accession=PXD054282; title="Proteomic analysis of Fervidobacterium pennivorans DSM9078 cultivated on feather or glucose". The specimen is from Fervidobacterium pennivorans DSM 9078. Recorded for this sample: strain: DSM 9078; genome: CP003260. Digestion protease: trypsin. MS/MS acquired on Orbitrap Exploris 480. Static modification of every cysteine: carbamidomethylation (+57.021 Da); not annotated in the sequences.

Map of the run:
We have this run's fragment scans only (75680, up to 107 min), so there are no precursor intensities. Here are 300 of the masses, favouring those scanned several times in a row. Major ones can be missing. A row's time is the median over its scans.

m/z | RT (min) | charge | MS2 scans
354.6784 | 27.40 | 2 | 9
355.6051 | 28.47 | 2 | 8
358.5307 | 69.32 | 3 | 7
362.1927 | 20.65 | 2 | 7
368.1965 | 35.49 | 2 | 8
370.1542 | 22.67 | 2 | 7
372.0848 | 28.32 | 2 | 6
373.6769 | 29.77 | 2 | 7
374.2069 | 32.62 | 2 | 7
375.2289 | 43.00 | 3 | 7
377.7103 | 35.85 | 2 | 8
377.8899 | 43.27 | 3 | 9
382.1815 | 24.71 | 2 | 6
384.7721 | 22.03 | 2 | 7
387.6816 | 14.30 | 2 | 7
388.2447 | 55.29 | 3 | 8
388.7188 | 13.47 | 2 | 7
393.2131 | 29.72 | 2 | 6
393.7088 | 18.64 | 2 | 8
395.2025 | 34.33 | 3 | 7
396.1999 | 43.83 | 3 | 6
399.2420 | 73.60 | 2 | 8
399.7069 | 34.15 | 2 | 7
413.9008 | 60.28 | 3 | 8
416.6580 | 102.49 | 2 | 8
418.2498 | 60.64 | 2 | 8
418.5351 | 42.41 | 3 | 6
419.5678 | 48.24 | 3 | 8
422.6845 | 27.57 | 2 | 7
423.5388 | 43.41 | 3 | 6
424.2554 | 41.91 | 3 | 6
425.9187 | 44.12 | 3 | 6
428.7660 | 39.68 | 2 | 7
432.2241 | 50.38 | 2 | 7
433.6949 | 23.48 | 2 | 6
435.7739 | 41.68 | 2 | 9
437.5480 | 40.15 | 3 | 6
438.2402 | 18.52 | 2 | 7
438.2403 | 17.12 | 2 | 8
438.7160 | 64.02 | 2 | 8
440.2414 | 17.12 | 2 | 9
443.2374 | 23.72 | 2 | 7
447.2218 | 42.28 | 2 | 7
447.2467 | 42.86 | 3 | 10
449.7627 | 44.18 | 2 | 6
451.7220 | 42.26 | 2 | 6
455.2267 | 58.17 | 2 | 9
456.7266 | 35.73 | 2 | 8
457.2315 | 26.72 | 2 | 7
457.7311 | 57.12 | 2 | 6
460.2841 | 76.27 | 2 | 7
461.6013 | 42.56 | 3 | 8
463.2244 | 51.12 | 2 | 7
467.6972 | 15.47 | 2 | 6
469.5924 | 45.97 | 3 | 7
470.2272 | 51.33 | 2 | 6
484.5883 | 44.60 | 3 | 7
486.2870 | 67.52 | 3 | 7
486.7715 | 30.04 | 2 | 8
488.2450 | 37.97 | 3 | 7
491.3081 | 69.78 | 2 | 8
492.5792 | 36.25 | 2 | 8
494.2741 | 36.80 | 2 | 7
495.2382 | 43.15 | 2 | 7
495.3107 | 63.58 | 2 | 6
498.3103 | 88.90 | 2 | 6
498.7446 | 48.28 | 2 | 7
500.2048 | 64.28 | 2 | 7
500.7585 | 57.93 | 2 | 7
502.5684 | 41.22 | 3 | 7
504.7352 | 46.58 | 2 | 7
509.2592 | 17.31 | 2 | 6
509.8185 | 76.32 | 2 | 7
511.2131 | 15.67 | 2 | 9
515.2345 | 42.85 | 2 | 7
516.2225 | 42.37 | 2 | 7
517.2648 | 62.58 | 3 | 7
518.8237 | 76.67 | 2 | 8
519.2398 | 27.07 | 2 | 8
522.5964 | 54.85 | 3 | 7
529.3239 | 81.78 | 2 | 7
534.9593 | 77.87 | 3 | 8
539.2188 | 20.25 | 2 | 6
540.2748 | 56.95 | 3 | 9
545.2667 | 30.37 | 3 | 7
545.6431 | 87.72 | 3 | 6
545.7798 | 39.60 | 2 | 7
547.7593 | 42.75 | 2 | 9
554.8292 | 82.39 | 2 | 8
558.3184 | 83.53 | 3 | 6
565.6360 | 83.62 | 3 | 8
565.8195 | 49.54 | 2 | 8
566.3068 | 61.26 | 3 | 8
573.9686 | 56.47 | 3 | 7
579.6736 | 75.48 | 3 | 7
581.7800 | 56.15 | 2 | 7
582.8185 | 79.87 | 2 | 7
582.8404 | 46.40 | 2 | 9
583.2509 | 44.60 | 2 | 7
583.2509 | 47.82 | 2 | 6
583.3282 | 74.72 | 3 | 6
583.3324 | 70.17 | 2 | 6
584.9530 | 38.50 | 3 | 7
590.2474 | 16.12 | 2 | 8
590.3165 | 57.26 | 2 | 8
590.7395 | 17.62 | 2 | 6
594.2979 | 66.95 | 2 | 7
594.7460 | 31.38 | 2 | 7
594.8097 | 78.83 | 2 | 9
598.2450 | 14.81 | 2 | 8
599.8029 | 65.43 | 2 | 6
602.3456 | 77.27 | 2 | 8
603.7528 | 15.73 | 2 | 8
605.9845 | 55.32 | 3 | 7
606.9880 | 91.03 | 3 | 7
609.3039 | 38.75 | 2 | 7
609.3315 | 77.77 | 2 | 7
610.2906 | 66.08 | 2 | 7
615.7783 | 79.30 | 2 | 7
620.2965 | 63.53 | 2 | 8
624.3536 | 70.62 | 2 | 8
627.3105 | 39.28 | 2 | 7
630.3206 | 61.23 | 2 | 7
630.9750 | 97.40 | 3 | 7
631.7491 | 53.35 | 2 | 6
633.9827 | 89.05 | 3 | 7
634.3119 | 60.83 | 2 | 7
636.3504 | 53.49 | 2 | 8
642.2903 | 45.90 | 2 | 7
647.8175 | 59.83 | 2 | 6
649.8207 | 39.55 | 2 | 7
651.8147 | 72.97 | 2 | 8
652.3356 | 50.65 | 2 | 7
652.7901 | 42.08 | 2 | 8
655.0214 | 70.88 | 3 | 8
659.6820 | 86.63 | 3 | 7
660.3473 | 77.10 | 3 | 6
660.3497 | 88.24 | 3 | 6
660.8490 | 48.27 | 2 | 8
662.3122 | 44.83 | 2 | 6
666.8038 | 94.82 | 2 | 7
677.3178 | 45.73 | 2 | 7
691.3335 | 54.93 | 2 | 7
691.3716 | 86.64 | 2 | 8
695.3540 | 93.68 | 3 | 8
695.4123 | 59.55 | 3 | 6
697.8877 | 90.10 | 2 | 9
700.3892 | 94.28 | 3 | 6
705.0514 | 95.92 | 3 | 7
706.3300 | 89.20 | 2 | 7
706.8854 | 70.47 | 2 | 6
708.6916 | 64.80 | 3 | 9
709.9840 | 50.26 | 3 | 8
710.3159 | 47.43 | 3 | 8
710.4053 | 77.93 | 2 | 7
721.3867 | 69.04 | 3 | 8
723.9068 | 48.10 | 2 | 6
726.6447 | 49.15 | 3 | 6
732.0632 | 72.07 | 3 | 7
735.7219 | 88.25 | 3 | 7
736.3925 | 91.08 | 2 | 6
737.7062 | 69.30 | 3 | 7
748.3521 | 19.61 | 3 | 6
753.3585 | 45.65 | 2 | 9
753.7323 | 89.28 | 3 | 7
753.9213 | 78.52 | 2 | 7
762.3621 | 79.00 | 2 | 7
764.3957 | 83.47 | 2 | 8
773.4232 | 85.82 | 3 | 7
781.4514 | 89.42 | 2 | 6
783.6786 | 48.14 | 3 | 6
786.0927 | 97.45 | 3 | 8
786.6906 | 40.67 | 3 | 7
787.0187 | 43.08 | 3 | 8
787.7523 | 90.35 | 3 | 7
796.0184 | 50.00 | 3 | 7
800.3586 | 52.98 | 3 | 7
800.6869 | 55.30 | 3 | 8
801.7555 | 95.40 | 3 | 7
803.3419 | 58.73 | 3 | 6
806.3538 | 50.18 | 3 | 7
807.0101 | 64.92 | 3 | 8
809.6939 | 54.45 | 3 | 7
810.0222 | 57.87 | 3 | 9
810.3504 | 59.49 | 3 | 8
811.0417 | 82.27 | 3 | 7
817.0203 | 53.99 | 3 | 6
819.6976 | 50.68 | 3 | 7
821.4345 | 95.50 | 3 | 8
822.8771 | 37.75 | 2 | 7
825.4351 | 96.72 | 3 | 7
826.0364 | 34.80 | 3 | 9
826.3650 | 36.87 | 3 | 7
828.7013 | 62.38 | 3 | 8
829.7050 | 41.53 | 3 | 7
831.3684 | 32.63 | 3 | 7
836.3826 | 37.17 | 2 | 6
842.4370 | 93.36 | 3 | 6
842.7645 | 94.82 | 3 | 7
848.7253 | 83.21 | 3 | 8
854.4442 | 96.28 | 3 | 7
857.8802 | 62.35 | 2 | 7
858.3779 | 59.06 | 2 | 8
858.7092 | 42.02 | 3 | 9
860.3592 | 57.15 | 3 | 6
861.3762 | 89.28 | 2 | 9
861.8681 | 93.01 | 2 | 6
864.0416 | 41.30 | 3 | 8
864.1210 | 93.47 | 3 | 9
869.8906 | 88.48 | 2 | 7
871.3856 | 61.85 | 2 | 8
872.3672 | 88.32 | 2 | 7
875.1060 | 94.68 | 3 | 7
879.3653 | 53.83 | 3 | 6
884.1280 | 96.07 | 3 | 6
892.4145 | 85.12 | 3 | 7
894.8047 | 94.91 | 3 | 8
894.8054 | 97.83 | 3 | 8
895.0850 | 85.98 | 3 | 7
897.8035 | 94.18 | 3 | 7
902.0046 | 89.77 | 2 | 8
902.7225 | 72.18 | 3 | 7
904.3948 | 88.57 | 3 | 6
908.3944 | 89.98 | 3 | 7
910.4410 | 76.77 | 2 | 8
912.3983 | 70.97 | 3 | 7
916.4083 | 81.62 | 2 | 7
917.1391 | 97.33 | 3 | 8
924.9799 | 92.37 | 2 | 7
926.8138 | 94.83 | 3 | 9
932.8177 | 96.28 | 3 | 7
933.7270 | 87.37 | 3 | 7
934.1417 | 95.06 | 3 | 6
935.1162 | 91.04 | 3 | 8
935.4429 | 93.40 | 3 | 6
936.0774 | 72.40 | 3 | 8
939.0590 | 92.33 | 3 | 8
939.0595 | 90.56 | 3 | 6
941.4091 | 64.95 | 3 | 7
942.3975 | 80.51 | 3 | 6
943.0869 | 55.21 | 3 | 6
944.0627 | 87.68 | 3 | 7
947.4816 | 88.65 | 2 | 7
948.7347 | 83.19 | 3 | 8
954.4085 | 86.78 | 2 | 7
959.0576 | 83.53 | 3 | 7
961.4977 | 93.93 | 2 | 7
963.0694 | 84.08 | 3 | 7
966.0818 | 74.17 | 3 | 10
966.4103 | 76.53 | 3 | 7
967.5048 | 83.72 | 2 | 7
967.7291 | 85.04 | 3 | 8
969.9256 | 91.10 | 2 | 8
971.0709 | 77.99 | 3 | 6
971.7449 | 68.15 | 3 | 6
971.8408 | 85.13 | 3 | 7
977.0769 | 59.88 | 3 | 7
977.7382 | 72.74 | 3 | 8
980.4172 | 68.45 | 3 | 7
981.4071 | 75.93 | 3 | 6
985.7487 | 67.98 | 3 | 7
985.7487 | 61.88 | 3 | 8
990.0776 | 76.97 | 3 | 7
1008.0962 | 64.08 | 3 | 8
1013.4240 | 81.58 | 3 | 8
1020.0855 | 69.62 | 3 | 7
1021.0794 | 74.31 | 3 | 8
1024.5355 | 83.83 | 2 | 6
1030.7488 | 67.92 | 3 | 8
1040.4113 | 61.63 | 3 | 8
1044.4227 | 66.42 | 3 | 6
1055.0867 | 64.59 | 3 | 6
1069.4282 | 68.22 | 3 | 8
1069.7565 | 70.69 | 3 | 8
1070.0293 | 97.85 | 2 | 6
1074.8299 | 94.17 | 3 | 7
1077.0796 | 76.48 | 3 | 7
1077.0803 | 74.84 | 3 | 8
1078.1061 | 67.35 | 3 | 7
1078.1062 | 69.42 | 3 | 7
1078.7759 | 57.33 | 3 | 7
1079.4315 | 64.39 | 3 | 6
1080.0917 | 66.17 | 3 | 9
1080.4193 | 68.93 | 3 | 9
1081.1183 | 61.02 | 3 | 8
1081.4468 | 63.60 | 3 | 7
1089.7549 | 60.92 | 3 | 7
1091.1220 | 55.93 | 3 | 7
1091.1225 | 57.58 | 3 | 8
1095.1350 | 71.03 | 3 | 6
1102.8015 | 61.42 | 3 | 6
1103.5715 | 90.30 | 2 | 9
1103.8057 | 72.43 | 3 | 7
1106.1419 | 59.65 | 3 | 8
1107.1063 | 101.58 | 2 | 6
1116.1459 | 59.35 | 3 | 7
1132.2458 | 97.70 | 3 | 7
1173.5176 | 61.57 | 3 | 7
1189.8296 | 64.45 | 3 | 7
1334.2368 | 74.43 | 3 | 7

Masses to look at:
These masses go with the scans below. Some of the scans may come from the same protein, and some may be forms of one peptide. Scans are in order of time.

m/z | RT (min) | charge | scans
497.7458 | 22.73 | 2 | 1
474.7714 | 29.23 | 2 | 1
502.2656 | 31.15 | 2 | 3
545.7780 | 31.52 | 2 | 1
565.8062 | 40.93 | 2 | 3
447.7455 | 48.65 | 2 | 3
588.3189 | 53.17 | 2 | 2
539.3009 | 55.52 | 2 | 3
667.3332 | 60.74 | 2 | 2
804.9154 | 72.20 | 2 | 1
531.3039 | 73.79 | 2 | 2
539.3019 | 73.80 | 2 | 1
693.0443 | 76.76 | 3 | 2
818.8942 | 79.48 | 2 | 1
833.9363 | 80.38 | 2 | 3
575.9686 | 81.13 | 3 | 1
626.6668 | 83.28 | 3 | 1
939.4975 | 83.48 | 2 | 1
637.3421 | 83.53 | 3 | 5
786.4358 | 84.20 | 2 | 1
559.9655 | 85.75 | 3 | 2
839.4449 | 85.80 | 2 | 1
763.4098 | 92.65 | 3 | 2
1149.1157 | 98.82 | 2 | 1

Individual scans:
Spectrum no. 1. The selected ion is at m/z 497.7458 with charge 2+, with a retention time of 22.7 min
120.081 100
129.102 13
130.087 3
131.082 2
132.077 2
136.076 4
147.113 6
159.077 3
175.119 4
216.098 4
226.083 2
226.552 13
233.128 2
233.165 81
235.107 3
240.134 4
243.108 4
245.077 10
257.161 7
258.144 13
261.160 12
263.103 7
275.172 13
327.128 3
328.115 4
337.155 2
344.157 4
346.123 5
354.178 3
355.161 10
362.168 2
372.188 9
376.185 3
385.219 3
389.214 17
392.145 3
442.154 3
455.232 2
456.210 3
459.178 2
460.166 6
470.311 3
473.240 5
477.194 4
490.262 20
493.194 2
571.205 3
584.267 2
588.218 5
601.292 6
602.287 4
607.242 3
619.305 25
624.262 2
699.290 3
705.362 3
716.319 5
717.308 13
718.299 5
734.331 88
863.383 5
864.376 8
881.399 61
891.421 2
Likeliest peptide: IFDETNQK
Estimated probability: 99%
Competing matches: -
Source protein: Uncharacterized protein (Ferpe_1377, H9UD60)
Matched peaks: F immonium = 120.081 | y1-H2O = 129.102 | y1-NH3 = 130.087 | y1 = 147.113 | int(TN) = 216.098 | a2 = 233.165 | int(FD-CO) = 235.107 | int(NQ) = 243.108 | int(DE) = 245.077 | y2-H2O = 257.161 | y2-NH3 = 258.144 | b2 = 261.160 | int(FD) = 263.103 | y2 = 275.172 | int(DET-H2O) = 328.115 | int(TNQ) = 344.157 | int(DET) = 346.123 | y3-NH3 = 372.188 | b3 = 376.185 | y3 = 389.214 | int(FDE) = 392.145 | int(DETN) = 460.166 | y4 = 490.262 | int(FDET) = 493.194 | y5-H2O = 601.292 | y5 = 619.305 | y6-H2O = 716.319 | y6-NH3 = 717.308 | y6 = 734.331 | y7-H2O = 863.383 | y7-NH3 = 864.376 | y7 = 881.399

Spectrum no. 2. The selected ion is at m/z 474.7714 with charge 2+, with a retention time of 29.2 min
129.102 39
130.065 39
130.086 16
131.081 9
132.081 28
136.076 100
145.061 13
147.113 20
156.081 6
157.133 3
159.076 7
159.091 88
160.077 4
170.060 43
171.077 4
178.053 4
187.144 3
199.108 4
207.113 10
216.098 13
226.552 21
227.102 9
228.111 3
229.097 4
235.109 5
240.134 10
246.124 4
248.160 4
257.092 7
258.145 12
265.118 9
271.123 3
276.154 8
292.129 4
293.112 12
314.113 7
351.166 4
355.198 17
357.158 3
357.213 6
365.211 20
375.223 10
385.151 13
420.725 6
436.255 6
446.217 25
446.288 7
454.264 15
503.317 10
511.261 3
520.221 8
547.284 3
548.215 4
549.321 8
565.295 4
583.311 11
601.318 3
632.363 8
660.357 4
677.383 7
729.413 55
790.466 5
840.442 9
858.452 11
Likeliest peptide: SALQSITTK
Estimated probability: 75%
Competing matches: something unlisted (25%)
Source protein: Uncharacterized protein (Ferpe_1377, H9UD60), if the peptide is right
Matched peaks: y1-H2O = 129.102 | y1-NH3 = 130.086 | a2 = 131.081 | y1 = 147.113 | b2 = 159.076 | y2 = 248.160 | y5 = 549.321 | b6-NH3 = 583.311 | y6-NH3 = 660.357 | y6 = 677.383 | y7 = 790.466

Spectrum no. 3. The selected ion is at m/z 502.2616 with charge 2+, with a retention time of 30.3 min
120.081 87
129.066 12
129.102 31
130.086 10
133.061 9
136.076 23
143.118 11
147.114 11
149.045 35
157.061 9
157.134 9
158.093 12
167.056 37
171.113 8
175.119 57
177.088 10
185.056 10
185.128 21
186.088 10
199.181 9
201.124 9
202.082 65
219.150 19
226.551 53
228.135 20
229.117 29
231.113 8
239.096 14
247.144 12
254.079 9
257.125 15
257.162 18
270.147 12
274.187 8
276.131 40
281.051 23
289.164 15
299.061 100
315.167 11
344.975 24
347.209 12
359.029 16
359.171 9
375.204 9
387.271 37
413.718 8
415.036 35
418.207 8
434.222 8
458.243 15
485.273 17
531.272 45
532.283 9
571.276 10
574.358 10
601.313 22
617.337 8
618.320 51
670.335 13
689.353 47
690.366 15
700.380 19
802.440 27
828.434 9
Likeliest peptide: SNLASLENR
Estimated probability: 99%
Competing matches: -
Source protein: Uncharacterized protein (Ferpe_1377, H9UD60)
Matched peaks: y1-NH3 = 158.093 | y1 = 175.119 | b2-NH3 = 185.056 | b2 = 202.082 | y2 = 289.164 | b3 = 315.167 | y3 = 418.207 | y5 = 618.320 | y6 = 689.353 | y7 = 802.440

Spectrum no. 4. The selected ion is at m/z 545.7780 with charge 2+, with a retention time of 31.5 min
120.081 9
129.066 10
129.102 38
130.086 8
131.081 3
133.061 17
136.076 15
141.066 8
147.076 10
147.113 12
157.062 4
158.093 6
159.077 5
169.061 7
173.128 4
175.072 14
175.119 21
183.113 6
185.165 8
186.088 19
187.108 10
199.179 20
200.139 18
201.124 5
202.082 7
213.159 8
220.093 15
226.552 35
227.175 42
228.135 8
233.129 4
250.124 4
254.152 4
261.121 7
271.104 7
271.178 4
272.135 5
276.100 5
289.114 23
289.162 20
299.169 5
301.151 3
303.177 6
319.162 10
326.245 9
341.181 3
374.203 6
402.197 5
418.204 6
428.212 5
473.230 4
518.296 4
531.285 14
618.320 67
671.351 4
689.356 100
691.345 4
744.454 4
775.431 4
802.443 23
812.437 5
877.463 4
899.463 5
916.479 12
Relative to scan 3, the neutral mass is about 87.03 Da heavier. Shared peaks include scan 3's y1, y2, y3, y5, y6 and y7. Shifted by that mass: scan 3's b2 to 289.114 (b3 here), b3 to 402.197 (b4 here).
Likeliest peptide: SSNLASLENR
Estimated probability: 99%
Competing matches: -
Source protein: Uncharacterized protein (Ferpe_1377, H9UD60)
Matched peaks: int(AS-CO) = 131.081 | int(AS-H2O) = 141.066 | a2 = 147.076 | b2-H2O = 157.062 | y1-NH3 = 158.093 | int(AS) = 159.077 | int(SL-CO) = 173.128 | b2 = 175.072 | y1 = 175.119 | int(SL-H2O) = 183.113 | int(NL-CO) = 200.139 | int(SL) = 201.124 | int(SN) = 202.082 | int(NL) = 228.135 | a3 = 261.121 | b3-H2O = 271.104 | y2-NH3 = 272.135 | b3 = 289.114 | y2 = 289.162 | int(NLA) = 299.169 | y5-NH3 2+ = 301.151 | a4 = 374.203 | b4 = 402.197 | y3 = 418.204 | b5 = 473.230 | y4 = 531.285 | y5 = 618.320 | y6-H2O = 671.351 | y6 = 689.356 | y7 = 802.443 | y8-NH3 = 899.463 | y8 = 916.479

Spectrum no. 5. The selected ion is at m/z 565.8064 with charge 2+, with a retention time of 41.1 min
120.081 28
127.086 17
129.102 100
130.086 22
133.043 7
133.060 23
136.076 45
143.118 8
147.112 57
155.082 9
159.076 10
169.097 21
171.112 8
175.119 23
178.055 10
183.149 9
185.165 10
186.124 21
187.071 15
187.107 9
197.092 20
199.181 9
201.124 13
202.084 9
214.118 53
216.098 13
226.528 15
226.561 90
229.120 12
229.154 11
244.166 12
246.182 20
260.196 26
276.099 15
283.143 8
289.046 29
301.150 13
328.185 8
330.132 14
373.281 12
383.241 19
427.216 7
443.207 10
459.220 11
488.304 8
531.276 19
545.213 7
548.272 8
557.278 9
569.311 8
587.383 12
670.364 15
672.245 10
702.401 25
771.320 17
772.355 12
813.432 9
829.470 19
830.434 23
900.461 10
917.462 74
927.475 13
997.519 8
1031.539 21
Likeliest peptide: VNSQDVDIIK
Estimated probability: 99%
Competing matches: -
Source protein: Uncharacterized protein (Ferpe_1377, H9UD60)
Matched peaks: y1-H2O = 129.102 | y1-NH3 = 130.086 | y1 = 147.112 | a2 = 186.124 | b2-NH3 = 197.092 | b2 = 214.118 | y2 = 260.196 | b3-H2O = 283.143 | b3 = 301.150 | int(VDI) = 328.185 | y3 = 373.281 | y4 = 488.304 | y5 = 587.383 | y6 = 702.401 | y7-NH3 = 813.432 | y8-NH3 = 900.461 | y9 = 1031.539

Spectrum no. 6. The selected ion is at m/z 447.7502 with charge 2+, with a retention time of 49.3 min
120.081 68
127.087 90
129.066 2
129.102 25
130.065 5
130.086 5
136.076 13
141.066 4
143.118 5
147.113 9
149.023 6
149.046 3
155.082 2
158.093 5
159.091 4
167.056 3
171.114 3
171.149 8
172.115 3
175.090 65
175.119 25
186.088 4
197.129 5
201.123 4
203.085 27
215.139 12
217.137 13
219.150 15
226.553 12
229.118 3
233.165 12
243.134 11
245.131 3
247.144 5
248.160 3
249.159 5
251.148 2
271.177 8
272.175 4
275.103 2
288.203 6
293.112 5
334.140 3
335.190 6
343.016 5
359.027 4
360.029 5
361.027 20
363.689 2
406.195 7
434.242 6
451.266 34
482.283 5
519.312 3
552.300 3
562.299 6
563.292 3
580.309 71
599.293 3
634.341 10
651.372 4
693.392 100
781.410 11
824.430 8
Likeliest peptide: IFDALSTK
Estimated probability: 85%
Competing matches: something unlisted (15%)
Source protein: Uncharacterized protein (Ferpe_1377, H9UD60)
Matched peaks: F immonium = 120.081 | y1-H2O = 129.102 | y1-NH3 = 130.086 | y1 = 147.113 | a2 = 233.165 | y2 = 248.160 | y3 = 335.190 | y5 = 519.312 | y6 = 634.341 | y7 = 781.410

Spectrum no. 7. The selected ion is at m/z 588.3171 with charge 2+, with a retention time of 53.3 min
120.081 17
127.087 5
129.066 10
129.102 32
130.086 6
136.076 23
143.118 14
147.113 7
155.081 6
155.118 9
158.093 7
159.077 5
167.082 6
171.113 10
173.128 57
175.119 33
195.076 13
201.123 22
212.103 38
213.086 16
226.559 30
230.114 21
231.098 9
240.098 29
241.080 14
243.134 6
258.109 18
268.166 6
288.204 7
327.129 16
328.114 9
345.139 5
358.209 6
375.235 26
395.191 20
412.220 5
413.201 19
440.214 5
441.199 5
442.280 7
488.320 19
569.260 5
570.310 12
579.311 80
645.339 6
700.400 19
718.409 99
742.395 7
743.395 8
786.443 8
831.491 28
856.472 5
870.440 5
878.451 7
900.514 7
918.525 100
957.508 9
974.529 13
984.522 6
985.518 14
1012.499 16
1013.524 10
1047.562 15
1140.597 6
Likeliest peptide: QESIETISLR
Estimated probability: 99%
Competing matches: -
Source protein: Uncharacterized protein (Ferpe_1377, H9UD60)
Matched peaks: y1-NH3 = 158.093 | int(SI-CO) = 173.128 | y1 = 175.119 | int(SI) = 201.123 | int(ET-H2O) = 213.086 | a2 = 230.114 | int(ET) = 231.098 | b2-H2O = 240.098 | b2-NH3 = 241.080 | int(IE) = 243.134 | b2 = 258.109 | y2 = 288.204 | b3-H2O = 327.129 | b3-NH3 = 328.114 | b3 = 345.139 | y3-NH3 = 358.209 | y3 = 375.235 | b4-H2O = 440.214 | b4-NH3 = 441.199 | y4 = 488.320 | b5-H2O = 569.260 | precursor-H2O 2+ = 579.311 | y6-H2O = 700.400 | y6 = 718.409 | y7 = 831.491 | y8-H2O = 900.514 | y8 = 918.525 | y9 = 1047.562

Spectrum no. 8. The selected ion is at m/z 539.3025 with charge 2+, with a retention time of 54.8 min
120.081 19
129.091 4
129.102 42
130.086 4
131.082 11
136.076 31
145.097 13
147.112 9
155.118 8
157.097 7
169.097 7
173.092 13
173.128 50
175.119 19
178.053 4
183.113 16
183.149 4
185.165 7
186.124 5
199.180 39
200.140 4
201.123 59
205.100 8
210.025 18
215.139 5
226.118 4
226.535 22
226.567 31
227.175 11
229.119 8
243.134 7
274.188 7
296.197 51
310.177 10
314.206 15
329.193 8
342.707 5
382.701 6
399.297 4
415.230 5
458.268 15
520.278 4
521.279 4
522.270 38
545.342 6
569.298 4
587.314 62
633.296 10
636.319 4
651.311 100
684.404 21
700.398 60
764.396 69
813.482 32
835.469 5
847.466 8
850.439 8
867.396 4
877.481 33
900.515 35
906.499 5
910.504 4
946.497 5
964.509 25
Likeliest peptide: LSLIETM[Oxidation]VR
Estimated probability: 99%
Competing matches: -
Source protein: Uncharacterized protein (Ferpe_1377, H9UD60)
Matched peaks: a2 = 173.128 | y1 = 175.119 | b2-H2O = 183.113 | int(LI-CO) = 199.180 | b2 = 201.123 | int(IE-CO) = 215.139 | int(LI) = 227.175 | int(IE) = 243.134 | y2 = 274.188 | b3-H2O = 296.197 | b3 = 314.206 | y6 2+ = 382.701 | y4-CH4SO = 458.268 | y4 = 522.270 | y5-CH4SO = 587.314 | y5-H2O = 633.296 | y5 = 651.311 | y6-CH4SO = 700.398 | y6 = 764.396 | y7-CH4SO = 813.482 | y7 = 877.481 | y8-CH4SO = 900.515 | y8-H2O = 946.497 | y8 = 964.509

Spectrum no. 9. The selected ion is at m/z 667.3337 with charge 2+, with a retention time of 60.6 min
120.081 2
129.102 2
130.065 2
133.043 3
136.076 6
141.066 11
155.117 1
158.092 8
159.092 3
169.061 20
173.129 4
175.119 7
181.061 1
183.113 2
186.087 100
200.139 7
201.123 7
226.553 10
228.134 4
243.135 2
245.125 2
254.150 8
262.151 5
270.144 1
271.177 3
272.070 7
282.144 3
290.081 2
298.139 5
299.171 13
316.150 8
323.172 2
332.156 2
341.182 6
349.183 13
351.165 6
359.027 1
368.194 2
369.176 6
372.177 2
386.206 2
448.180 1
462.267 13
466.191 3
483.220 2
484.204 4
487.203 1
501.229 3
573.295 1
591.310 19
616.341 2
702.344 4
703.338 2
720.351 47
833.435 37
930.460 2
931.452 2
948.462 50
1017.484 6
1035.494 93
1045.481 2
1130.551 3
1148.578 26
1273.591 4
Likeliest peptide: ANLSDIEELSSR
Estimated probability: 99%
Competing matches: -
Source protein: Uncharacterized protein (Ferpe_1377, H9UD60)
Matched peaks: a2 = 158.092 | b2-NH3 = 169.061 | int(LS-CO) = 173.129 | y1 = 175.119 | int(LS-H2O) = 183.113 | b2 = 186.087 | int(NL-CO) = 200.139 | int(LS) = 201.123 | int(NL) = 228.134 | int(IE) = 243.135 | y2-NH3 = 245.125 | y2 = 262.151 | a3 = 271.177 | b3-NH3 = 282.144 | int(LSD-H2O) = 298.139 | b3 = 299.171 | int(LSD) = 316.150 | y3-NH3 = 332.156 | y3 = 349.183 | b4-H2O = 368.194 | b4-NH3 = 369.176 | int(IEE) = 372.177 | b4 = 386.206 | y4 = 462.267 | b5-H2O = 483.220 | b5-NH3 = 484.204 | int(DIEE) = 487.203 | b5 = 501.229 | y5-H2O = 573.295 | y5 = 591.310 | y6-H2O = 702.344 | y6 = 720.351 | y7 = 833.435 | y8-H2O = 930.460 | y8 = 948.462 | y9-H2O = 1017.484 | y9 = 1035.494 | y10 = 1148.578

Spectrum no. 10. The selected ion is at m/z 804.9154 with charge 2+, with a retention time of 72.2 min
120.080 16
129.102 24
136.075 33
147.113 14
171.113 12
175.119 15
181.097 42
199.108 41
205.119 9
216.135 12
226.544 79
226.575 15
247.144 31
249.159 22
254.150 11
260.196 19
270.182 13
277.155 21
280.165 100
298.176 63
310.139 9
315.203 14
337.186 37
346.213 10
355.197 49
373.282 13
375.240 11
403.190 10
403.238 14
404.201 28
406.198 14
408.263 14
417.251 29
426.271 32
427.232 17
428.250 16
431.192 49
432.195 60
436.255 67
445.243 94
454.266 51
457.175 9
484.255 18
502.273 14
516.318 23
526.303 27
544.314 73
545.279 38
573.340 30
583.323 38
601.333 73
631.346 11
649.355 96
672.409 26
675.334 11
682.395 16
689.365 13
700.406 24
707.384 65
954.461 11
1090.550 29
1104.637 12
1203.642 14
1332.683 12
Likeliest peptide: IYELSSNLASLENR
Estimated probability: 80%
Competing matches: something unlisted (20%)
Source protein: Uncharacterized protein (Ferpe_1377, H9UD60), if the peptide is right
Matched peaks: Y immonium = 136.075 | y1 = 175.119 | a2 = 249.159 | b2 = 277.155 | b3 = 406.198 | b6-H2O = 675.334 | y6 = 689.365 | y10 = 1090.550 | y11 = 1203.642 | y12 = 1332.683

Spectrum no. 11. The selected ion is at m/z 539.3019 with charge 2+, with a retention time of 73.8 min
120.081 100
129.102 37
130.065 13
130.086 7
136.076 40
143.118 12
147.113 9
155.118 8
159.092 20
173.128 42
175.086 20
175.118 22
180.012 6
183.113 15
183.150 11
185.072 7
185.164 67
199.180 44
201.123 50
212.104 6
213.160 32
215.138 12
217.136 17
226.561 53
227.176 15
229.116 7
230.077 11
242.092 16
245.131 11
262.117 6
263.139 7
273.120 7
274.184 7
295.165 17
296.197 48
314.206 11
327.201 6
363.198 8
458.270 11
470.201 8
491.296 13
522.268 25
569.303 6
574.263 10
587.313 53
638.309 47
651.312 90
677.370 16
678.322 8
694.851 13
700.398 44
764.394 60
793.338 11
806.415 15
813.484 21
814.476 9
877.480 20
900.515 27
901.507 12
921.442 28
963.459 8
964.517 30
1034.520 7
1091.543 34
The same precursor as scan 8, but 19 min later. The peaks in common include scan 8's b3, y1, y2, y4, y5, y6, y7 and y8.
Likeliest peptide: LSLIETM[Oxidation]VR
Estimated probability: 99%
Competing matches: -
Source protein: Uncharacterized protein (Ferpe_1377, H9UD60)
Matched peaks: a2 = 173.128 | y1 = 175.118 | b2-H2O = 183.113 | b2 = 201.123 | y2 = 274.184 | b3-H2O = 296.197 | b3 = 314.206 | y4-CH4SO = 458.270 | y4 = 522.268 | y5-CH4SO = 587.313 | y5 = 651.312 | y6-CH4SO = 700.398 | y6 = 764.394 | y7-CH4SO = 813.484 | y7 = 877.480 | y8-CH4SO = 900.515 | y8 = 964.517

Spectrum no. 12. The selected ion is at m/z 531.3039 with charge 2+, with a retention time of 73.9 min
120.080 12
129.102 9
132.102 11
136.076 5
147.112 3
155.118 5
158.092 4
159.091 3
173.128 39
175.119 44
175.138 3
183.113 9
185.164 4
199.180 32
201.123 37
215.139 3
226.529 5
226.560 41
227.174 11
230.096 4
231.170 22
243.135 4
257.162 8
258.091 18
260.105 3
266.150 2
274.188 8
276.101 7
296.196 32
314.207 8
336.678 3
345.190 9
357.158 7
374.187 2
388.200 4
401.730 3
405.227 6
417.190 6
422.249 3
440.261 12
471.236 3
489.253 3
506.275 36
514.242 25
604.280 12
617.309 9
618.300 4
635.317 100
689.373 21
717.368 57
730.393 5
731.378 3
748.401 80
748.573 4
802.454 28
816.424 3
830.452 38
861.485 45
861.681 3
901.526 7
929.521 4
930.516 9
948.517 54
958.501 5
Compared with scan 11, this peptide measures about 16.00 Da lighter. The peaks in common include that scan's b2, b3, y1 and y2. Moved by the same mass: that scan's y4 to 506.275, y5 to 635.317, y6 to 748.401, y7 to 861.485, y8 to 948.517.
Likeliest peptide: LSLIETMVR
Estimated probability: 99%
Competing matches: -
Source protein: Uncharacterized protein (Ferpe_1377, H9UD60)
Matched peaks: y1-NH3 = 158.092 | a2 = 173.128 | y1 = 175.119 | b2-H2O = 183.113 | int(LI-CO) = 199.180 | b2 = 201.123 | int(IE-CO) = 215.139 | int(LI) = 227.174 | int(IE) = 243.135 | y2-NH3 = 257.162 | y2 = 274.188 | b3-H2O = 296.196 | b3 = 314.207 | y3-NH3 = 388.200 | y3 = 405.227 | y4-NH3 = 489.253 | y4 = 506.275 | y5-H2O = 617.309 | y5 = 635.317 | y6-H2O = 730.393 | y6-NH3 = 731.378 | y6 = 748.401 | y7 = 861.485 | y8 = 948.517

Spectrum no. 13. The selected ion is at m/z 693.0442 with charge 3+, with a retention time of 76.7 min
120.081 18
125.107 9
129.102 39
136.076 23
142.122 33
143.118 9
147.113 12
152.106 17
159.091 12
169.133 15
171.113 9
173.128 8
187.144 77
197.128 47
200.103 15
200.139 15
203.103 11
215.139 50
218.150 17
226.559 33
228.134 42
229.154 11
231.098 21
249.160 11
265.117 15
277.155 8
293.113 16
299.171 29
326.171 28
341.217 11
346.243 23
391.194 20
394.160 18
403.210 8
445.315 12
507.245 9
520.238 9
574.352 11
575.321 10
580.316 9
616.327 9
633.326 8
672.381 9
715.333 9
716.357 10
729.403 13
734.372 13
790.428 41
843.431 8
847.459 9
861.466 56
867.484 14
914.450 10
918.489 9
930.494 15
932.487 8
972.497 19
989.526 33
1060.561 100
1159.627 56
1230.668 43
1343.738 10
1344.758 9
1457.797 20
Likeliest peptide: LTEYINLAVAQASEEVKAK
Estimated probability: 99%
Competing matches: -
Source protein: Uncharacterized protein (Ferpe_1377, H9UD60)
Matched peaks: y1-H2O = 129.102 | Y immonium = 136.076 | int(AV-CO) = 143.118 | y1 = 147.113 | int(AV) = 171.113 | a2 = 187.144 | b2-H2O = 197.128 | int(AQ) = 200.103 | y2-H2O = 200.139 | int(TE-CO) = 203.103 | b2 = 215.139 | y2 = 218.150 | int(IN) = 228.134 | int(TE) = 231.098 | int(YI-CO) = 249.160 | int(EY-CO) = 265.117 | int(YI) = 277.155 | int(EY) = 293.113 | int(NLA) = 299.171 | b3-H2O = 326.171 | int(INL) = 341.217 | y3 = 346.243 | int(TEY) = 394.160 | y4 = 445.315 | b4 = 507.245 | int(EYIN) = 520.238 | y5 = 574.352 | y11 2+ = 580.316 | y13 2+ = 672.381 | b6-H2O = 716.357 | y14 2+ = 729.403 | b6 = 734.372 | y7 = 790.428 | b7 = 847.459 | y8 = 861.466 | y16 2+ = 867.484 | b8 = 918.489 | b17 2+ = 930.494 | y9-NH3 = 972.497 | y9 = 989.526 | y10 = 1060.561 | y11 = 1159.627 | y12 = 1230.668 | y13 = 1343.738 | y14 = 1457.797

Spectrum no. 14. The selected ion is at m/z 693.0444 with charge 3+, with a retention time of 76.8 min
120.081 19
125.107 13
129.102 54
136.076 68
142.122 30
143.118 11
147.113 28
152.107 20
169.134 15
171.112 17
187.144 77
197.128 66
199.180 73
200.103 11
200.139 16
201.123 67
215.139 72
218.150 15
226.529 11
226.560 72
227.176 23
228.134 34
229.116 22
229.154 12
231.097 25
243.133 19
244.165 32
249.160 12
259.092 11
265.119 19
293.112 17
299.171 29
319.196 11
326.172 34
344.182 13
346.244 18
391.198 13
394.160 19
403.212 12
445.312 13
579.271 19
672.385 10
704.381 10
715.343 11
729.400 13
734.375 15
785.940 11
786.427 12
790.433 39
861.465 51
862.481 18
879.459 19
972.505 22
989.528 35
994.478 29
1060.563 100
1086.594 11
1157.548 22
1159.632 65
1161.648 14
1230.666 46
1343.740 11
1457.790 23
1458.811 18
The same precursor as scan 13 and at about the same time. The peaks in common include scan 13's y9, y10, y11, y12, y13, y13 2+, y14 and y14 2+.
Likeliest peptide: LTEYINLAVAQASEEVKAK
Estimated probability: 99%
Competing matches: -
Source protein: Uncharacterized protein (Ferpe_1377, H9UD60)
Matched peaks: y1-H2O = 129.102 | Y immonium = 136.076 | int(AV-CO) = 143.118 | y1 = 147.113 | int(AV) = 171.112 | a2 = 187.144 | b2-H2O = 197.128 | int(AQ) = 200.103 | y2-H2O = 200.139 | y2-NH3 = 201.123 | b2 = 215.139 | y2 = 218.150 | int(IN) = 228.134 | int(EV) = 229.116 | int(TE) = 231.097 | int(EE) = 259.092 | int(EY-CO) = 265.119 | int(EY) = 293.112 | int(NLA) = 299.171 | b3-H2O = 326.172 | b3 = 344.182 | y3 = 346.244 | int(YIN) = 391.198 | int(TEY) = 394.160 | y4 = 445.312 | y13 2+ = 672.385 | y14 2+ = 729.400 | b6 = 734.375 | y15 2+ = 785.940 | y7 = 790.433 | y8 = 861.465 | y9-NH3 = 972.505 | y9 = 989.528 | y10 = 1060.563 | y11 = 1159.632 | y12 = 1230.666 | y13 = 1343.740 | y14 = 1457.790

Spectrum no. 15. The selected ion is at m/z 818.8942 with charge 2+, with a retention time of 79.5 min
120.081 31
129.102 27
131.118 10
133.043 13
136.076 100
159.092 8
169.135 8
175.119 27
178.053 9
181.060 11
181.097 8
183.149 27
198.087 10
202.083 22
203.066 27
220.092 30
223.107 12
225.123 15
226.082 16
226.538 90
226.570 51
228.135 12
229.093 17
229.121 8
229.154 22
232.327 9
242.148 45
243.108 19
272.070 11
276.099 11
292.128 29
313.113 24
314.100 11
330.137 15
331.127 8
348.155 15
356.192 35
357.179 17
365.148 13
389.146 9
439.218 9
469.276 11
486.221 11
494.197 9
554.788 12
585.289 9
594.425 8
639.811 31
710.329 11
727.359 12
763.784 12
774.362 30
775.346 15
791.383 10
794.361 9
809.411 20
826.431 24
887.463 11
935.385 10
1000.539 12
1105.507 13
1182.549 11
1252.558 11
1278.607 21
Likeliest peptide: LQNLEEVVNSYQNS
Estimated probability: 99%
Competing matches: -
Source protein: Uncharacterized protein (Ferpe_1377, H9UD60)
Matched peaks: Y immonium = 136.076 | y2-H2O = 202.083 | y2-NH3 = 203.066 | y2 = 220.092 | b2-NH3 = 225.123 | b2 = 242.148 | y3-H2O = 330.137 | y3-NH3 = 331.127 | y3 = 348.155 | b3 = 356.192 | int(NLE) = 357.179 | b4 = 469.276 | int(NLEE) = 486.221 | b6-NH3 = 710.329 | b6 = 727.359 | b7-NH3 = 809.411 | b7 = 826.431

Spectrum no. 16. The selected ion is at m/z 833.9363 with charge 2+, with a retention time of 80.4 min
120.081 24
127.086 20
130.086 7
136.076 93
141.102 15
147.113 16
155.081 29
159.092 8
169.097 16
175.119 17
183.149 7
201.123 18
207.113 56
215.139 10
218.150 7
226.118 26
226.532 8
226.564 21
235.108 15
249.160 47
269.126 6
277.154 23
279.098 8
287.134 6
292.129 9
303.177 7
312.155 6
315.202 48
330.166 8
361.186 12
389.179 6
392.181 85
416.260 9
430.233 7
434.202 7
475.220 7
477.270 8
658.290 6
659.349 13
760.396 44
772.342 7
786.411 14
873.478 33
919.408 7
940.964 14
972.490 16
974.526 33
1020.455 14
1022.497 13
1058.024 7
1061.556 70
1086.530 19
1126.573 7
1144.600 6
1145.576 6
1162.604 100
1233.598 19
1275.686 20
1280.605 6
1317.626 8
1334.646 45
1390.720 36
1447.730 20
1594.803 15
Likeliest peptide: LYDITSTLTNEIQR
Estimated probability: 99%
Competing matches: -
Source protein: Uncharacterized protein (Ferpe_1377, H9UD60)
Matched peaks: Y immonium = 136.076 | y1 = 175.119 | int(IT) = 215.139 | a2 = 249.160 | b2 = 277.154 | int(YD) = 279.098 | y2 = 303.177 | int(DIT-H2O) = 312.155 | int(DIT) = 330.166 | b3 = 392.181 | y3 = 416.260 | y5 = 659.349 | y6 = 760.396 | y7 = 873.478 | y8 = 974.526 | y9 = 1061.556 | y10-H2O = 1144.600 | y10-NH3 = 1145.576 | y10 = 1162.604 | b11-H2O = 1233.598 | y11 = 1275.686 | y12 = 1390.720

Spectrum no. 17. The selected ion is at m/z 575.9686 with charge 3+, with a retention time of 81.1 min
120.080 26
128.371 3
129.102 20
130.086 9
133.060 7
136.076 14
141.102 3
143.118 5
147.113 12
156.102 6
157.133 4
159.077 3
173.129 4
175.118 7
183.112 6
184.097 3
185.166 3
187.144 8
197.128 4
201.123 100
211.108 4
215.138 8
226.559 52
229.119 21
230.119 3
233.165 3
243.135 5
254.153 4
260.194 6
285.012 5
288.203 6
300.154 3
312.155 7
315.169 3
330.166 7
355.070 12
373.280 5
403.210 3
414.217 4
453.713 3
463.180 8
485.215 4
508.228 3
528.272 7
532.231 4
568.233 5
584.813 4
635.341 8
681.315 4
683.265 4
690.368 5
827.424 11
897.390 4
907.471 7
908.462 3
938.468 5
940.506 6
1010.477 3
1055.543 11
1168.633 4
Likeliest peptide: DIEVTLDIHDSDILK
Estimated probability: 99%
Competing matches: -
Source protein: Uncharacterized protein (Ferpe_1377, H9UD60)
Matched peaks: y1-H2O = 129.102 | y1-NH3 = 130.086 | y1 = 147.113 | y3 2+ = 187.144 | int(TL-H2O) = 197.128 | a2 = 201.123 | b2-H2O = 211.108 | int(TL) = 215.138 | b2 = 229.119 | b2 iso1 = 230.119 | int(IE) = 243.135 | y2 = 260.194 | a3 = 330.166 | y3 = 373.280 | y7 2+ = 414.217 | y9 2+ = 528.272 | y10 2+ = 584.813 | y11 2+ = 635.341 | y6 = 690.368 | y7 = 827.424 | y8 = 940.506 | y9 = 1055.543 | y10 = 1168.633

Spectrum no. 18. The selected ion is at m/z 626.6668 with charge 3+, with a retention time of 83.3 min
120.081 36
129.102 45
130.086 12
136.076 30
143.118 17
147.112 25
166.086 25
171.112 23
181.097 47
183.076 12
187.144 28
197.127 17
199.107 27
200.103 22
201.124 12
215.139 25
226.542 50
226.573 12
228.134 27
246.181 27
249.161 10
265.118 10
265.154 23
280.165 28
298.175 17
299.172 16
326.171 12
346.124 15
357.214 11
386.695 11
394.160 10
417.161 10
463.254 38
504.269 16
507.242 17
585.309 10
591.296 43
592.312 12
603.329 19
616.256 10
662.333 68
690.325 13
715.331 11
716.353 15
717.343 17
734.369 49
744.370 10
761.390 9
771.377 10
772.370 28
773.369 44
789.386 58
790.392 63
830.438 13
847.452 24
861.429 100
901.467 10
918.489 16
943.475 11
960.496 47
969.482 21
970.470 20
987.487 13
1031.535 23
Against scan 13, the neutral mass is about 199.13 Da lighter. Shared peaks include that scan's b2, b4, b6, b7, b8 and y1. Shifted by that mass: that scan's y4 to 246.181 (y2 here), y7 to 591.296 (y5 here), y8 to 662.333 (y6 here), y9 to 790.392 (y7 here), y10 to 861.429 (y8 here).
Likeliest peptide: LTEYINLAVAQASEEVK
Estimated probability: 99%
Competing matches: -
Source protein: Uncharacterized protein (Ferpe_1377, H9UD60)
Matched peaks: y1-H2O = 129.102 | y1-NH3 = 130.086 | Y immonium = 136.076 | int(AV-CO) = 143.118 | y1 = 147.112 | int(AV) = 171.112 | a2 = 187.144 | b2-H2O = 197.127 | int(AQ) = 200.103 | b2 = 215.139 | int(IN) = 228.134 | y2 = 246.181 | int(NLA) = 299.172 | b3-H2O = 326.171 | int(SEE) = 346.124 | y3-H2O = 357.214 | y7-H2O 2+ = 386.695 | int(TEY) = 394.160 | int(ASEE) = 417.161 | y4 = 504.269 | b4 = 507.242 | y5 = 591.296 | y6 = 662.333 | b6-H2O = 716.353 | b6-NH3 = 717.343 | b6 = 734.369 | y7-NH3 = 773.369 | y7 = 790.392 | b7 = 847.452 | y8 = 861.429 | b8-NH3 = 901.467 | b8 = 918.489 | y9-NH3 = 943.475 | y9 = 960.496 | y10 = 1031.535

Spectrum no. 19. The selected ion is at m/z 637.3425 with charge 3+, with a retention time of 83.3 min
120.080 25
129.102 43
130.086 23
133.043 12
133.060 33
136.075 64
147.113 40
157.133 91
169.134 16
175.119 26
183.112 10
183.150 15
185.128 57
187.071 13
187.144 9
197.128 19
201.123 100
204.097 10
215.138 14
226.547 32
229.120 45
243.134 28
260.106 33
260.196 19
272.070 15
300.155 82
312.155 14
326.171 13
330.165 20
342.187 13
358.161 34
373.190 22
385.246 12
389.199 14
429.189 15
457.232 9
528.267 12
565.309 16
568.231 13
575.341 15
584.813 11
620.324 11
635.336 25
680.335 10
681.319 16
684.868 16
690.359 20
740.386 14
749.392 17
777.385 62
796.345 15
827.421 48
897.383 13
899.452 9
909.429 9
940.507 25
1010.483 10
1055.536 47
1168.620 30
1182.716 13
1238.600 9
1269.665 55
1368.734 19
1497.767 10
Relative to scan 17, the neutral mass is about 184.12 Da heavier. The peaks in common include that scan's y6, y7, y8, y9, y9 2+, y10, y10 2+ and y11 2+.
Likeliest peptide: IADIEVTLDIHDSDILK
Estimated probability: 99%
Competing matches: -
Source protein: Uncharacterized protein (Ferpe_1377, H9UD60)
Matched peaks: y1-H2O = 129.102 | y1-NH3 = 130.086 | y1 = 147.113 | a2 = 157.133 | int(VT-H2O) = 183.112 | b2 = 185.128 | int(AD) = 187.071 | y3 2+ = 187.144 | int(TL-H2O) = 197.128 | int(VT) = 201.123 | int(TL) = 215.138 | int(IE) = 243.134 | y2 = 260.196 | b3 = 300.155 | int(EVT-H2O) = 312.155 | int(EVT) = 330.165 | int(DIE) = 358.161 | int(DIEV) = 457.232 | y9 2+ = 528.267 | y5 = 575.341 | y10 2+ = 584.813 | y11 2+ = 635.336 | y12 2+ = 684.868 | y6 = 690.359 | y13-H2O 2+ = 740.386 | y13 2+ = 749.392 | y7 = 827.421 | y8 = 940.507 | y9 = 1055.536 | y10 = 1168.620 | y11 = 1269.665 | y12 = 1368.734 | y13 = 1497.767

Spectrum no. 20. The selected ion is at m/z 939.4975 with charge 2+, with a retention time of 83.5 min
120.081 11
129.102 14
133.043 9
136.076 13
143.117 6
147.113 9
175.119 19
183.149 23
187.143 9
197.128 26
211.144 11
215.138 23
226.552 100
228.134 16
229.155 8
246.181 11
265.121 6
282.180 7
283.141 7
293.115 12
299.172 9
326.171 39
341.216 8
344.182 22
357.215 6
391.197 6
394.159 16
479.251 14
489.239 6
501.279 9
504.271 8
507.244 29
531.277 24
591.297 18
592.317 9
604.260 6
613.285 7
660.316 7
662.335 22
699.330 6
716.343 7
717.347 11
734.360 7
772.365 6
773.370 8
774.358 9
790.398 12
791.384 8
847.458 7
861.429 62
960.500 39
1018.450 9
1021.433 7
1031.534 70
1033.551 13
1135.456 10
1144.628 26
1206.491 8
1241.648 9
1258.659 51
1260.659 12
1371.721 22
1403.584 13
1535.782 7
The same neutral mass as scan 18, at another charge and at about the same time. The peaks in common include scan 18's y2, y4, y5, y6, y7, y8, y9 and y10.
Likeliest peptide: LTEYINLAVAQASEEVK
Estimated probability: 99%
Competing matches: -
Source protein: Uncharacterized protein (Ferpe_1377, H9UD60)
Matched peaks: y1-H2O = 129.102 | Y immonium = 136.076 | y1 = 147.113 | a2 = 187.143 | b2-H2O = 197.128 | b2 = 215.138 | int(IN) = 228.134 | y2-NH3 = 229.155 | y2 = 246.181 | int(EY-CO) = 265.121 | int(EY) = 293.115 | int(NLA) = 299.172 | b3-H2O = 326.171 | int(INL) = 341.216 | b3 = 344.182 | y3-H2O = 357.215 | int(YIN) = 391.197 | int(TEY) = 394.159 | a4 = 479.251 | b4-H2O = 489.239 | y4 = 504.271 | b4 = 507.244 | y5 = 591.297 | y6 = 662.335 | b6-NH3 = 717.347 | y7-NH3 = 773.370 | y7 = 790.398 | b7 = 847.458 | y8 = 861.429 | y9 = 960.500 | y10 = 1031.534 | y11 = 1144.628 | y12-NH3 = 1241.648 | y12 = 1258.659

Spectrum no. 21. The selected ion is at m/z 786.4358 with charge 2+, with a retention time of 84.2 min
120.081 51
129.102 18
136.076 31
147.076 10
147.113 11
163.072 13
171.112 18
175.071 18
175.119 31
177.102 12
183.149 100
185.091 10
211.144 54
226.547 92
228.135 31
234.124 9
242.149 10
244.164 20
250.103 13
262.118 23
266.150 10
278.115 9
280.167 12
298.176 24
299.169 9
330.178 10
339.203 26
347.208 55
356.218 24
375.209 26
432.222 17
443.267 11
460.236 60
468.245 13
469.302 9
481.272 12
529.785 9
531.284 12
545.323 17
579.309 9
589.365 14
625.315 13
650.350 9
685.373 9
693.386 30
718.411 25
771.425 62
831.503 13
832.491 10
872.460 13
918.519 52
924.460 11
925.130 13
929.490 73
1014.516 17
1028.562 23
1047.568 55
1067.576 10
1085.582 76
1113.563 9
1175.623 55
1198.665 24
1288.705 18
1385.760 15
Against scan 7, the neutral mass is about 396.24 Da heavier. Recurring here: that scan's y1, y6, y7, y8 and y9.
Likeliest peptide: VSPLQESIETISLR
Estimated probability: 99%
Competing matches: -
Source protein: Uncharacterized protein (Ferpe_1377, H9UD60)
Matched peaks: y1 = 175.119 | b3-H2O = 266.150 | int(SPL-H2O) = 280.167 | int(SPL) = 298.176 | int(PLQ) = 339.203 | int(PLQE) = 468.245 | y10-H2O 2+ = 579.309 | y5 = 589.365 | y12 2+ = 693.386 | y6 = 718.411 | y7 = 831.503 | y8 = 918.519 | y9 = 1047.568 | y10 = 1175.623 | y11 = 1288.705 | y12 = 1385.760

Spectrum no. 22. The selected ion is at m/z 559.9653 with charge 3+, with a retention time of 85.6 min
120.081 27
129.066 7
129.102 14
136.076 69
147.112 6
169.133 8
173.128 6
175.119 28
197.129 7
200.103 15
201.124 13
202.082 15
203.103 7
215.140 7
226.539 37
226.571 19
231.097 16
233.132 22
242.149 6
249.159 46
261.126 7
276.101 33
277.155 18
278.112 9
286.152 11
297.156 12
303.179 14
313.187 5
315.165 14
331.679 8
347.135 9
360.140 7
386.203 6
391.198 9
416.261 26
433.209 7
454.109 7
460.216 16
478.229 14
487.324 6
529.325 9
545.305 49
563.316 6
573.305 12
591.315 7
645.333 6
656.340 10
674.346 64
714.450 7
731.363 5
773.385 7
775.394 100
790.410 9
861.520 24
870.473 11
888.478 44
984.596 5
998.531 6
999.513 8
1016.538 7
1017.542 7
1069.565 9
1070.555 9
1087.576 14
Likeliest peptide: LYNSIAQLTEELQR
Estimated probability: 99%
Competing matches: -
Source protein: Uncharacterized protein (Ferpe_1377, H9UD60)
Matched peaks: Y immonium = 136.076 | int(SI-CO) = 173.128 | y1 = 175.119 | int(LT-H2O) = 197.129 | int(AQ) = 200.103 | int(SI) = 201.124 | int(NS) = 202.082 | int(TE-CO) = 203.103 | int(LT) = 215.140 | int(TE) = 231.097 | int(QL) = 242.149 | a2 = 249.159 | b2 = 277.155 | int(YN) = 278.112 | y2-NH3 = 286.152 | int(NSI-H2O) = 297.156 | y2 = 303.179 | int(IAQ) = 313.187 | int(NSI) = 315.165 | int(TEE) = 360.140 | int(NSIA) = 386.203 | b3 = 391.198 | y3 = 416.261 | b4-H2O = 460.216 | b4 = 478.229 | y4 = 545.305 | a5 = 563.316 | b5-H2O = 573.305 | b5 = 591.315 | y5-H2O = 656.340 | y5 = 674.346 | b7-NH3 = 773.385 | y6 = 775.394 | b7 = 790.410 | y7-H2O = 870.473 | y7 = 888.478 | y8-H2O = 998.531 | y8-NH3 = 999.513 | y8 = 1016.538 | y8 iso1 = 1017.542 | y9-H2O = 1069.565 | y9-NH3 = 1070.555 | y9 = 1087.576

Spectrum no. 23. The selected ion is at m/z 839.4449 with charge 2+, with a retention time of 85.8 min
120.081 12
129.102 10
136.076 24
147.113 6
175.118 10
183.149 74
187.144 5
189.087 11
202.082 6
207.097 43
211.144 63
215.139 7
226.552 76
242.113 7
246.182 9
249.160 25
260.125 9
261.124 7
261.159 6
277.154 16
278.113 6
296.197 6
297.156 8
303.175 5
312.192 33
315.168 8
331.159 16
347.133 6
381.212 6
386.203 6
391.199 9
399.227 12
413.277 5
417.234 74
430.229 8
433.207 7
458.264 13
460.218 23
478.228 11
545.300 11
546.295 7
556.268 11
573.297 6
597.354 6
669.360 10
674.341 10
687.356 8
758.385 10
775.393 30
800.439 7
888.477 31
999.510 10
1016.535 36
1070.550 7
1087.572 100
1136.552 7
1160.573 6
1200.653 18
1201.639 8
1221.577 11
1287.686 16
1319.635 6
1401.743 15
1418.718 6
Same neutral mass as scan 22, in a different charge state and at about the same time. Shared peaks include that scan's y1, y2, y4, y5, y6, y7, y8 and y9.
Likeliest peptide: LYNSIAQLTEELQR
Estimated probability: 99%
Competing matches: -
Source protein: Uncharacterized protein (Ferpe_1377, H9UD60)
Matched peaks: Y immonium = 136.076 | y1 = 175.118 | a2 = 249.160 | b2 = 277.154 | int(NSI-H2O) = 297.156 | y2 = 303.175 | int(NSI) = 315.168 | int(NSIA) = 386.203 | b3 = 391.199 | b4-H2O = 460.218 | b4 = 478.228 | y4 = 545.300 | b5-H2O = 573.297 | y5 = 674.341 | y6 = 775.393 | y7 = 888.477 | y8-NH3 = 999.510 | y8 = 1016.535 | y9-NH3 = 1070.550 | y9 = 1087.572 | y10 = 1200.653 | y11 = 1287.686 | y12 = 1401.743

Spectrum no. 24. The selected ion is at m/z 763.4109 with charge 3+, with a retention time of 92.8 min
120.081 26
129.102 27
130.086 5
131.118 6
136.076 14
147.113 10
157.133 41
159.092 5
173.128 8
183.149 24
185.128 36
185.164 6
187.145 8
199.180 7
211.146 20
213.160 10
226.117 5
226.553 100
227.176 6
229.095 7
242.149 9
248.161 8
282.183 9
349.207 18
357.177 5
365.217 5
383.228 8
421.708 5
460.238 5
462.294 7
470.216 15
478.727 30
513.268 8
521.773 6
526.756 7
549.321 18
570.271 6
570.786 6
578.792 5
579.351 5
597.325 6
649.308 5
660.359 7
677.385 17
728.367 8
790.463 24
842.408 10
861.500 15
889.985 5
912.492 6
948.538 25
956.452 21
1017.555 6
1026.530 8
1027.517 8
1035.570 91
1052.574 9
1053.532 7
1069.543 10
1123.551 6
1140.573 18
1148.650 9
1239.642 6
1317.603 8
Likeliest peptide: IAPLKEEMNNISSALQSITTK
Estimated probability: 99%
Competing matches: -
Source protein: Uncharacterized protein (Ferpe_1377, H9UD60)
Matched peaks: y1-H2O = 129.102 | y1-NH3 = 130.086 | y1 = 147.113 | a2 = 157.133 | int(PL-CO) = 183.149 | b2 = 185.128 | int(PL) = 211.146 | int(NN) = 229.095 | int(LQ) = 242.149 | y2 = 248.161 | b3 = 282.183 | y3 = 349.207 | y4 = 462.294 | y5 = 549.321 | b10 2+ = 570.786 | int(PLKEE) = 597.325 | y6-NH3 = 660.359 | y6 = 677.385 | int(PLKEEM) = 728.367 | y7 = 790.463 | y8 = 861.500 | b8 = 912.492 | y9 = 948.538 | y10-H2O = 1017.555 | b9 = 1026.530 | y10 = 1035.570 | b10-NH3 = 1123.551 | b10 = 1140.573 | y11 = 1148.650

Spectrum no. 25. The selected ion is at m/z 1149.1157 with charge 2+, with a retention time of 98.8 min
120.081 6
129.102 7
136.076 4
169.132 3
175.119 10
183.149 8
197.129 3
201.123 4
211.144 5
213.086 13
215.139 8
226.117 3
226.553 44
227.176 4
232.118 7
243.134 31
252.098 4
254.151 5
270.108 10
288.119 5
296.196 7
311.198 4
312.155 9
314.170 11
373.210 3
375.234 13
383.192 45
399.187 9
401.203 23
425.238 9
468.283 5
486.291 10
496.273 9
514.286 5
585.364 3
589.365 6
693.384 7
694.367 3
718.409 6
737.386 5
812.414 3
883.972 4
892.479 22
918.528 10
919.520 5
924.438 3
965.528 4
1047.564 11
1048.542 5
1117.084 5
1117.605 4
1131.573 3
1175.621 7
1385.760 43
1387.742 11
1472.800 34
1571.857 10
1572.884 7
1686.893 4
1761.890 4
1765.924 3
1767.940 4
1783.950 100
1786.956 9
Compared with scan 21, the neutral mass is about 725.36 Da heavier. Recurring here: that scan's y1, y5, y6, y8, y9, y10, y12 and y12 2+.
Likeliest peptide: IEASIPDVSPLQESIETISLR
Estimated probability: 99%
Competing matches: -
Source protein: Uncharacterized protein (Ferpe_1377, H9UD60)
Matched peaks: y1 = 175.119 | int(IP-CO) = 183.149 | int(SI) = 201.123 | int(IP) = 211.144 | int(PD) = 213.086 | a2 = 215.139 | b2 = 243.134 | int(EAS-H2O) = 270.108 | int(EAS) = 288.119 | int(PDV) = 312.155 | b3 = 314.170 | a4 = 373.210 | y3 = 375.234 | b4-H2O = 383.192 | int(PDVS) = 399.187 | b4 = 401.203 | int(IPDV) = 425.238 | a5 = 486.291 | b5-H2O = 496.273 | b5 = 514.286 | y5 = 589.365 | y12 2+ = 693.384 | y6 = 718.409 | y16-NH3 2+ = 883.972 | y16 2+ = 892.479 | y8 = 918.528 | y9 = 1047.564 | y10 = 1175.621 | y12 = 1385.760 | y13 = 1472.800 | y14 = 1571.857 | y15 = 1686.893 | y16-H2O = 1765.924 | y16 = 1783.950

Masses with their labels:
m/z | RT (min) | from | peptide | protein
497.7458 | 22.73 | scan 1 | IFDETNQK | Uncharacterized protein (H9UD60)
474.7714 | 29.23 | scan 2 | SALQSITTK (uncertain) | Uncharacterized protein (H9UD60), if the peptide is right
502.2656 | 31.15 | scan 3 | SNLASLENR | Uncharacterized protein (H9UD60)
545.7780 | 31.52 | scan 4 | SSNLASLENR | Uncharacterized protein (H9UD60)
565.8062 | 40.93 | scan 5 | VNSQDVDIIK | Uncharacterized protein (H9UD60)
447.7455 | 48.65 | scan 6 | IFDALSTK | Uncharacterized protein (H9UD60)
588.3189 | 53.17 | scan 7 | QESIETISLR | Uncharacterized protein (H9UD60)
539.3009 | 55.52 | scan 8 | LSLIETM[Oxidation]VR | Uncharacterized protein (H9UD60)
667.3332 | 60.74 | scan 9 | ANLSDIEELSSR | Uncharacterized protein (H9UD60)
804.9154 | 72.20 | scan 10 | IYELSSNLASLENR (uncertain) | Uncharacterized protein (H9UD60), if the peptide is right
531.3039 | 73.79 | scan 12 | LSLIETMVR | Uncharacterized protein (H9UD60)
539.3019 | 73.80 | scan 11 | LSLIETM[Oxidation]VR | Uncharacterized protein (H9UD60)
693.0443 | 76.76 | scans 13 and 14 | LTEYINLAVAQASEEVKAK | Uncharacterized protein (H9UD60)
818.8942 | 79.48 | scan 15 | LQNLEEVVNSYQNS | Uncharacterized protein (H9UD60)
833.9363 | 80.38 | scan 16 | LYDITSTLTNEIQR | Uncharacterized protein (H9UD60)
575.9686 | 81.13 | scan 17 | DIEVTLDIHDSDILK | Uncharacterized protein (H9UD60)
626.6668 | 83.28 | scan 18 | LTEYINLAVAQASEEVK | Uncharacterized protein (H9UD60)
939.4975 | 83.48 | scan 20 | LTEYINLAVAQASEEVK | Uncharacterized protein (H9UD60)
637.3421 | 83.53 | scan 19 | IADIEVTLDIHDSDILK | Uncharacterized protein (H9UD60)
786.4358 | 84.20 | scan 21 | VSPLQESIETISLR | Uncharacterized protein (H9UD60)
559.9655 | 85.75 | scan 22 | LYNSIAQLTEELQR | Uncharacterized protein (H9UD60)
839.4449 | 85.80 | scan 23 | LYNSIAQLTEELQR | Uncharacterized protein (H9UD60)
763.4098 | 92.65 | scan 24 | IAPLKEEMNNISSALQSITTK | Uncharacterized protein (H9UD60)
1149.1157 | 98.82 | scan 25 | IEASIPDVSPLQESIETISLR | Uncharacterized protein (H9UD60)

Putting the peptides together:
- Scans 1, 3, 4, 5, 6, 7, 8, 9, 11, 12, 13, 14, 15, 16, 17, 18, 19, 20, 21, 22, 23, 24 and 25: 18 peptides of Uncharacterized protein (Ferpe_1377, H9UD60). These scans cover residues 128-216, 227-260, 293-337 and 342-350 of its 358 residues. Scans 2 and 10 may belong here too.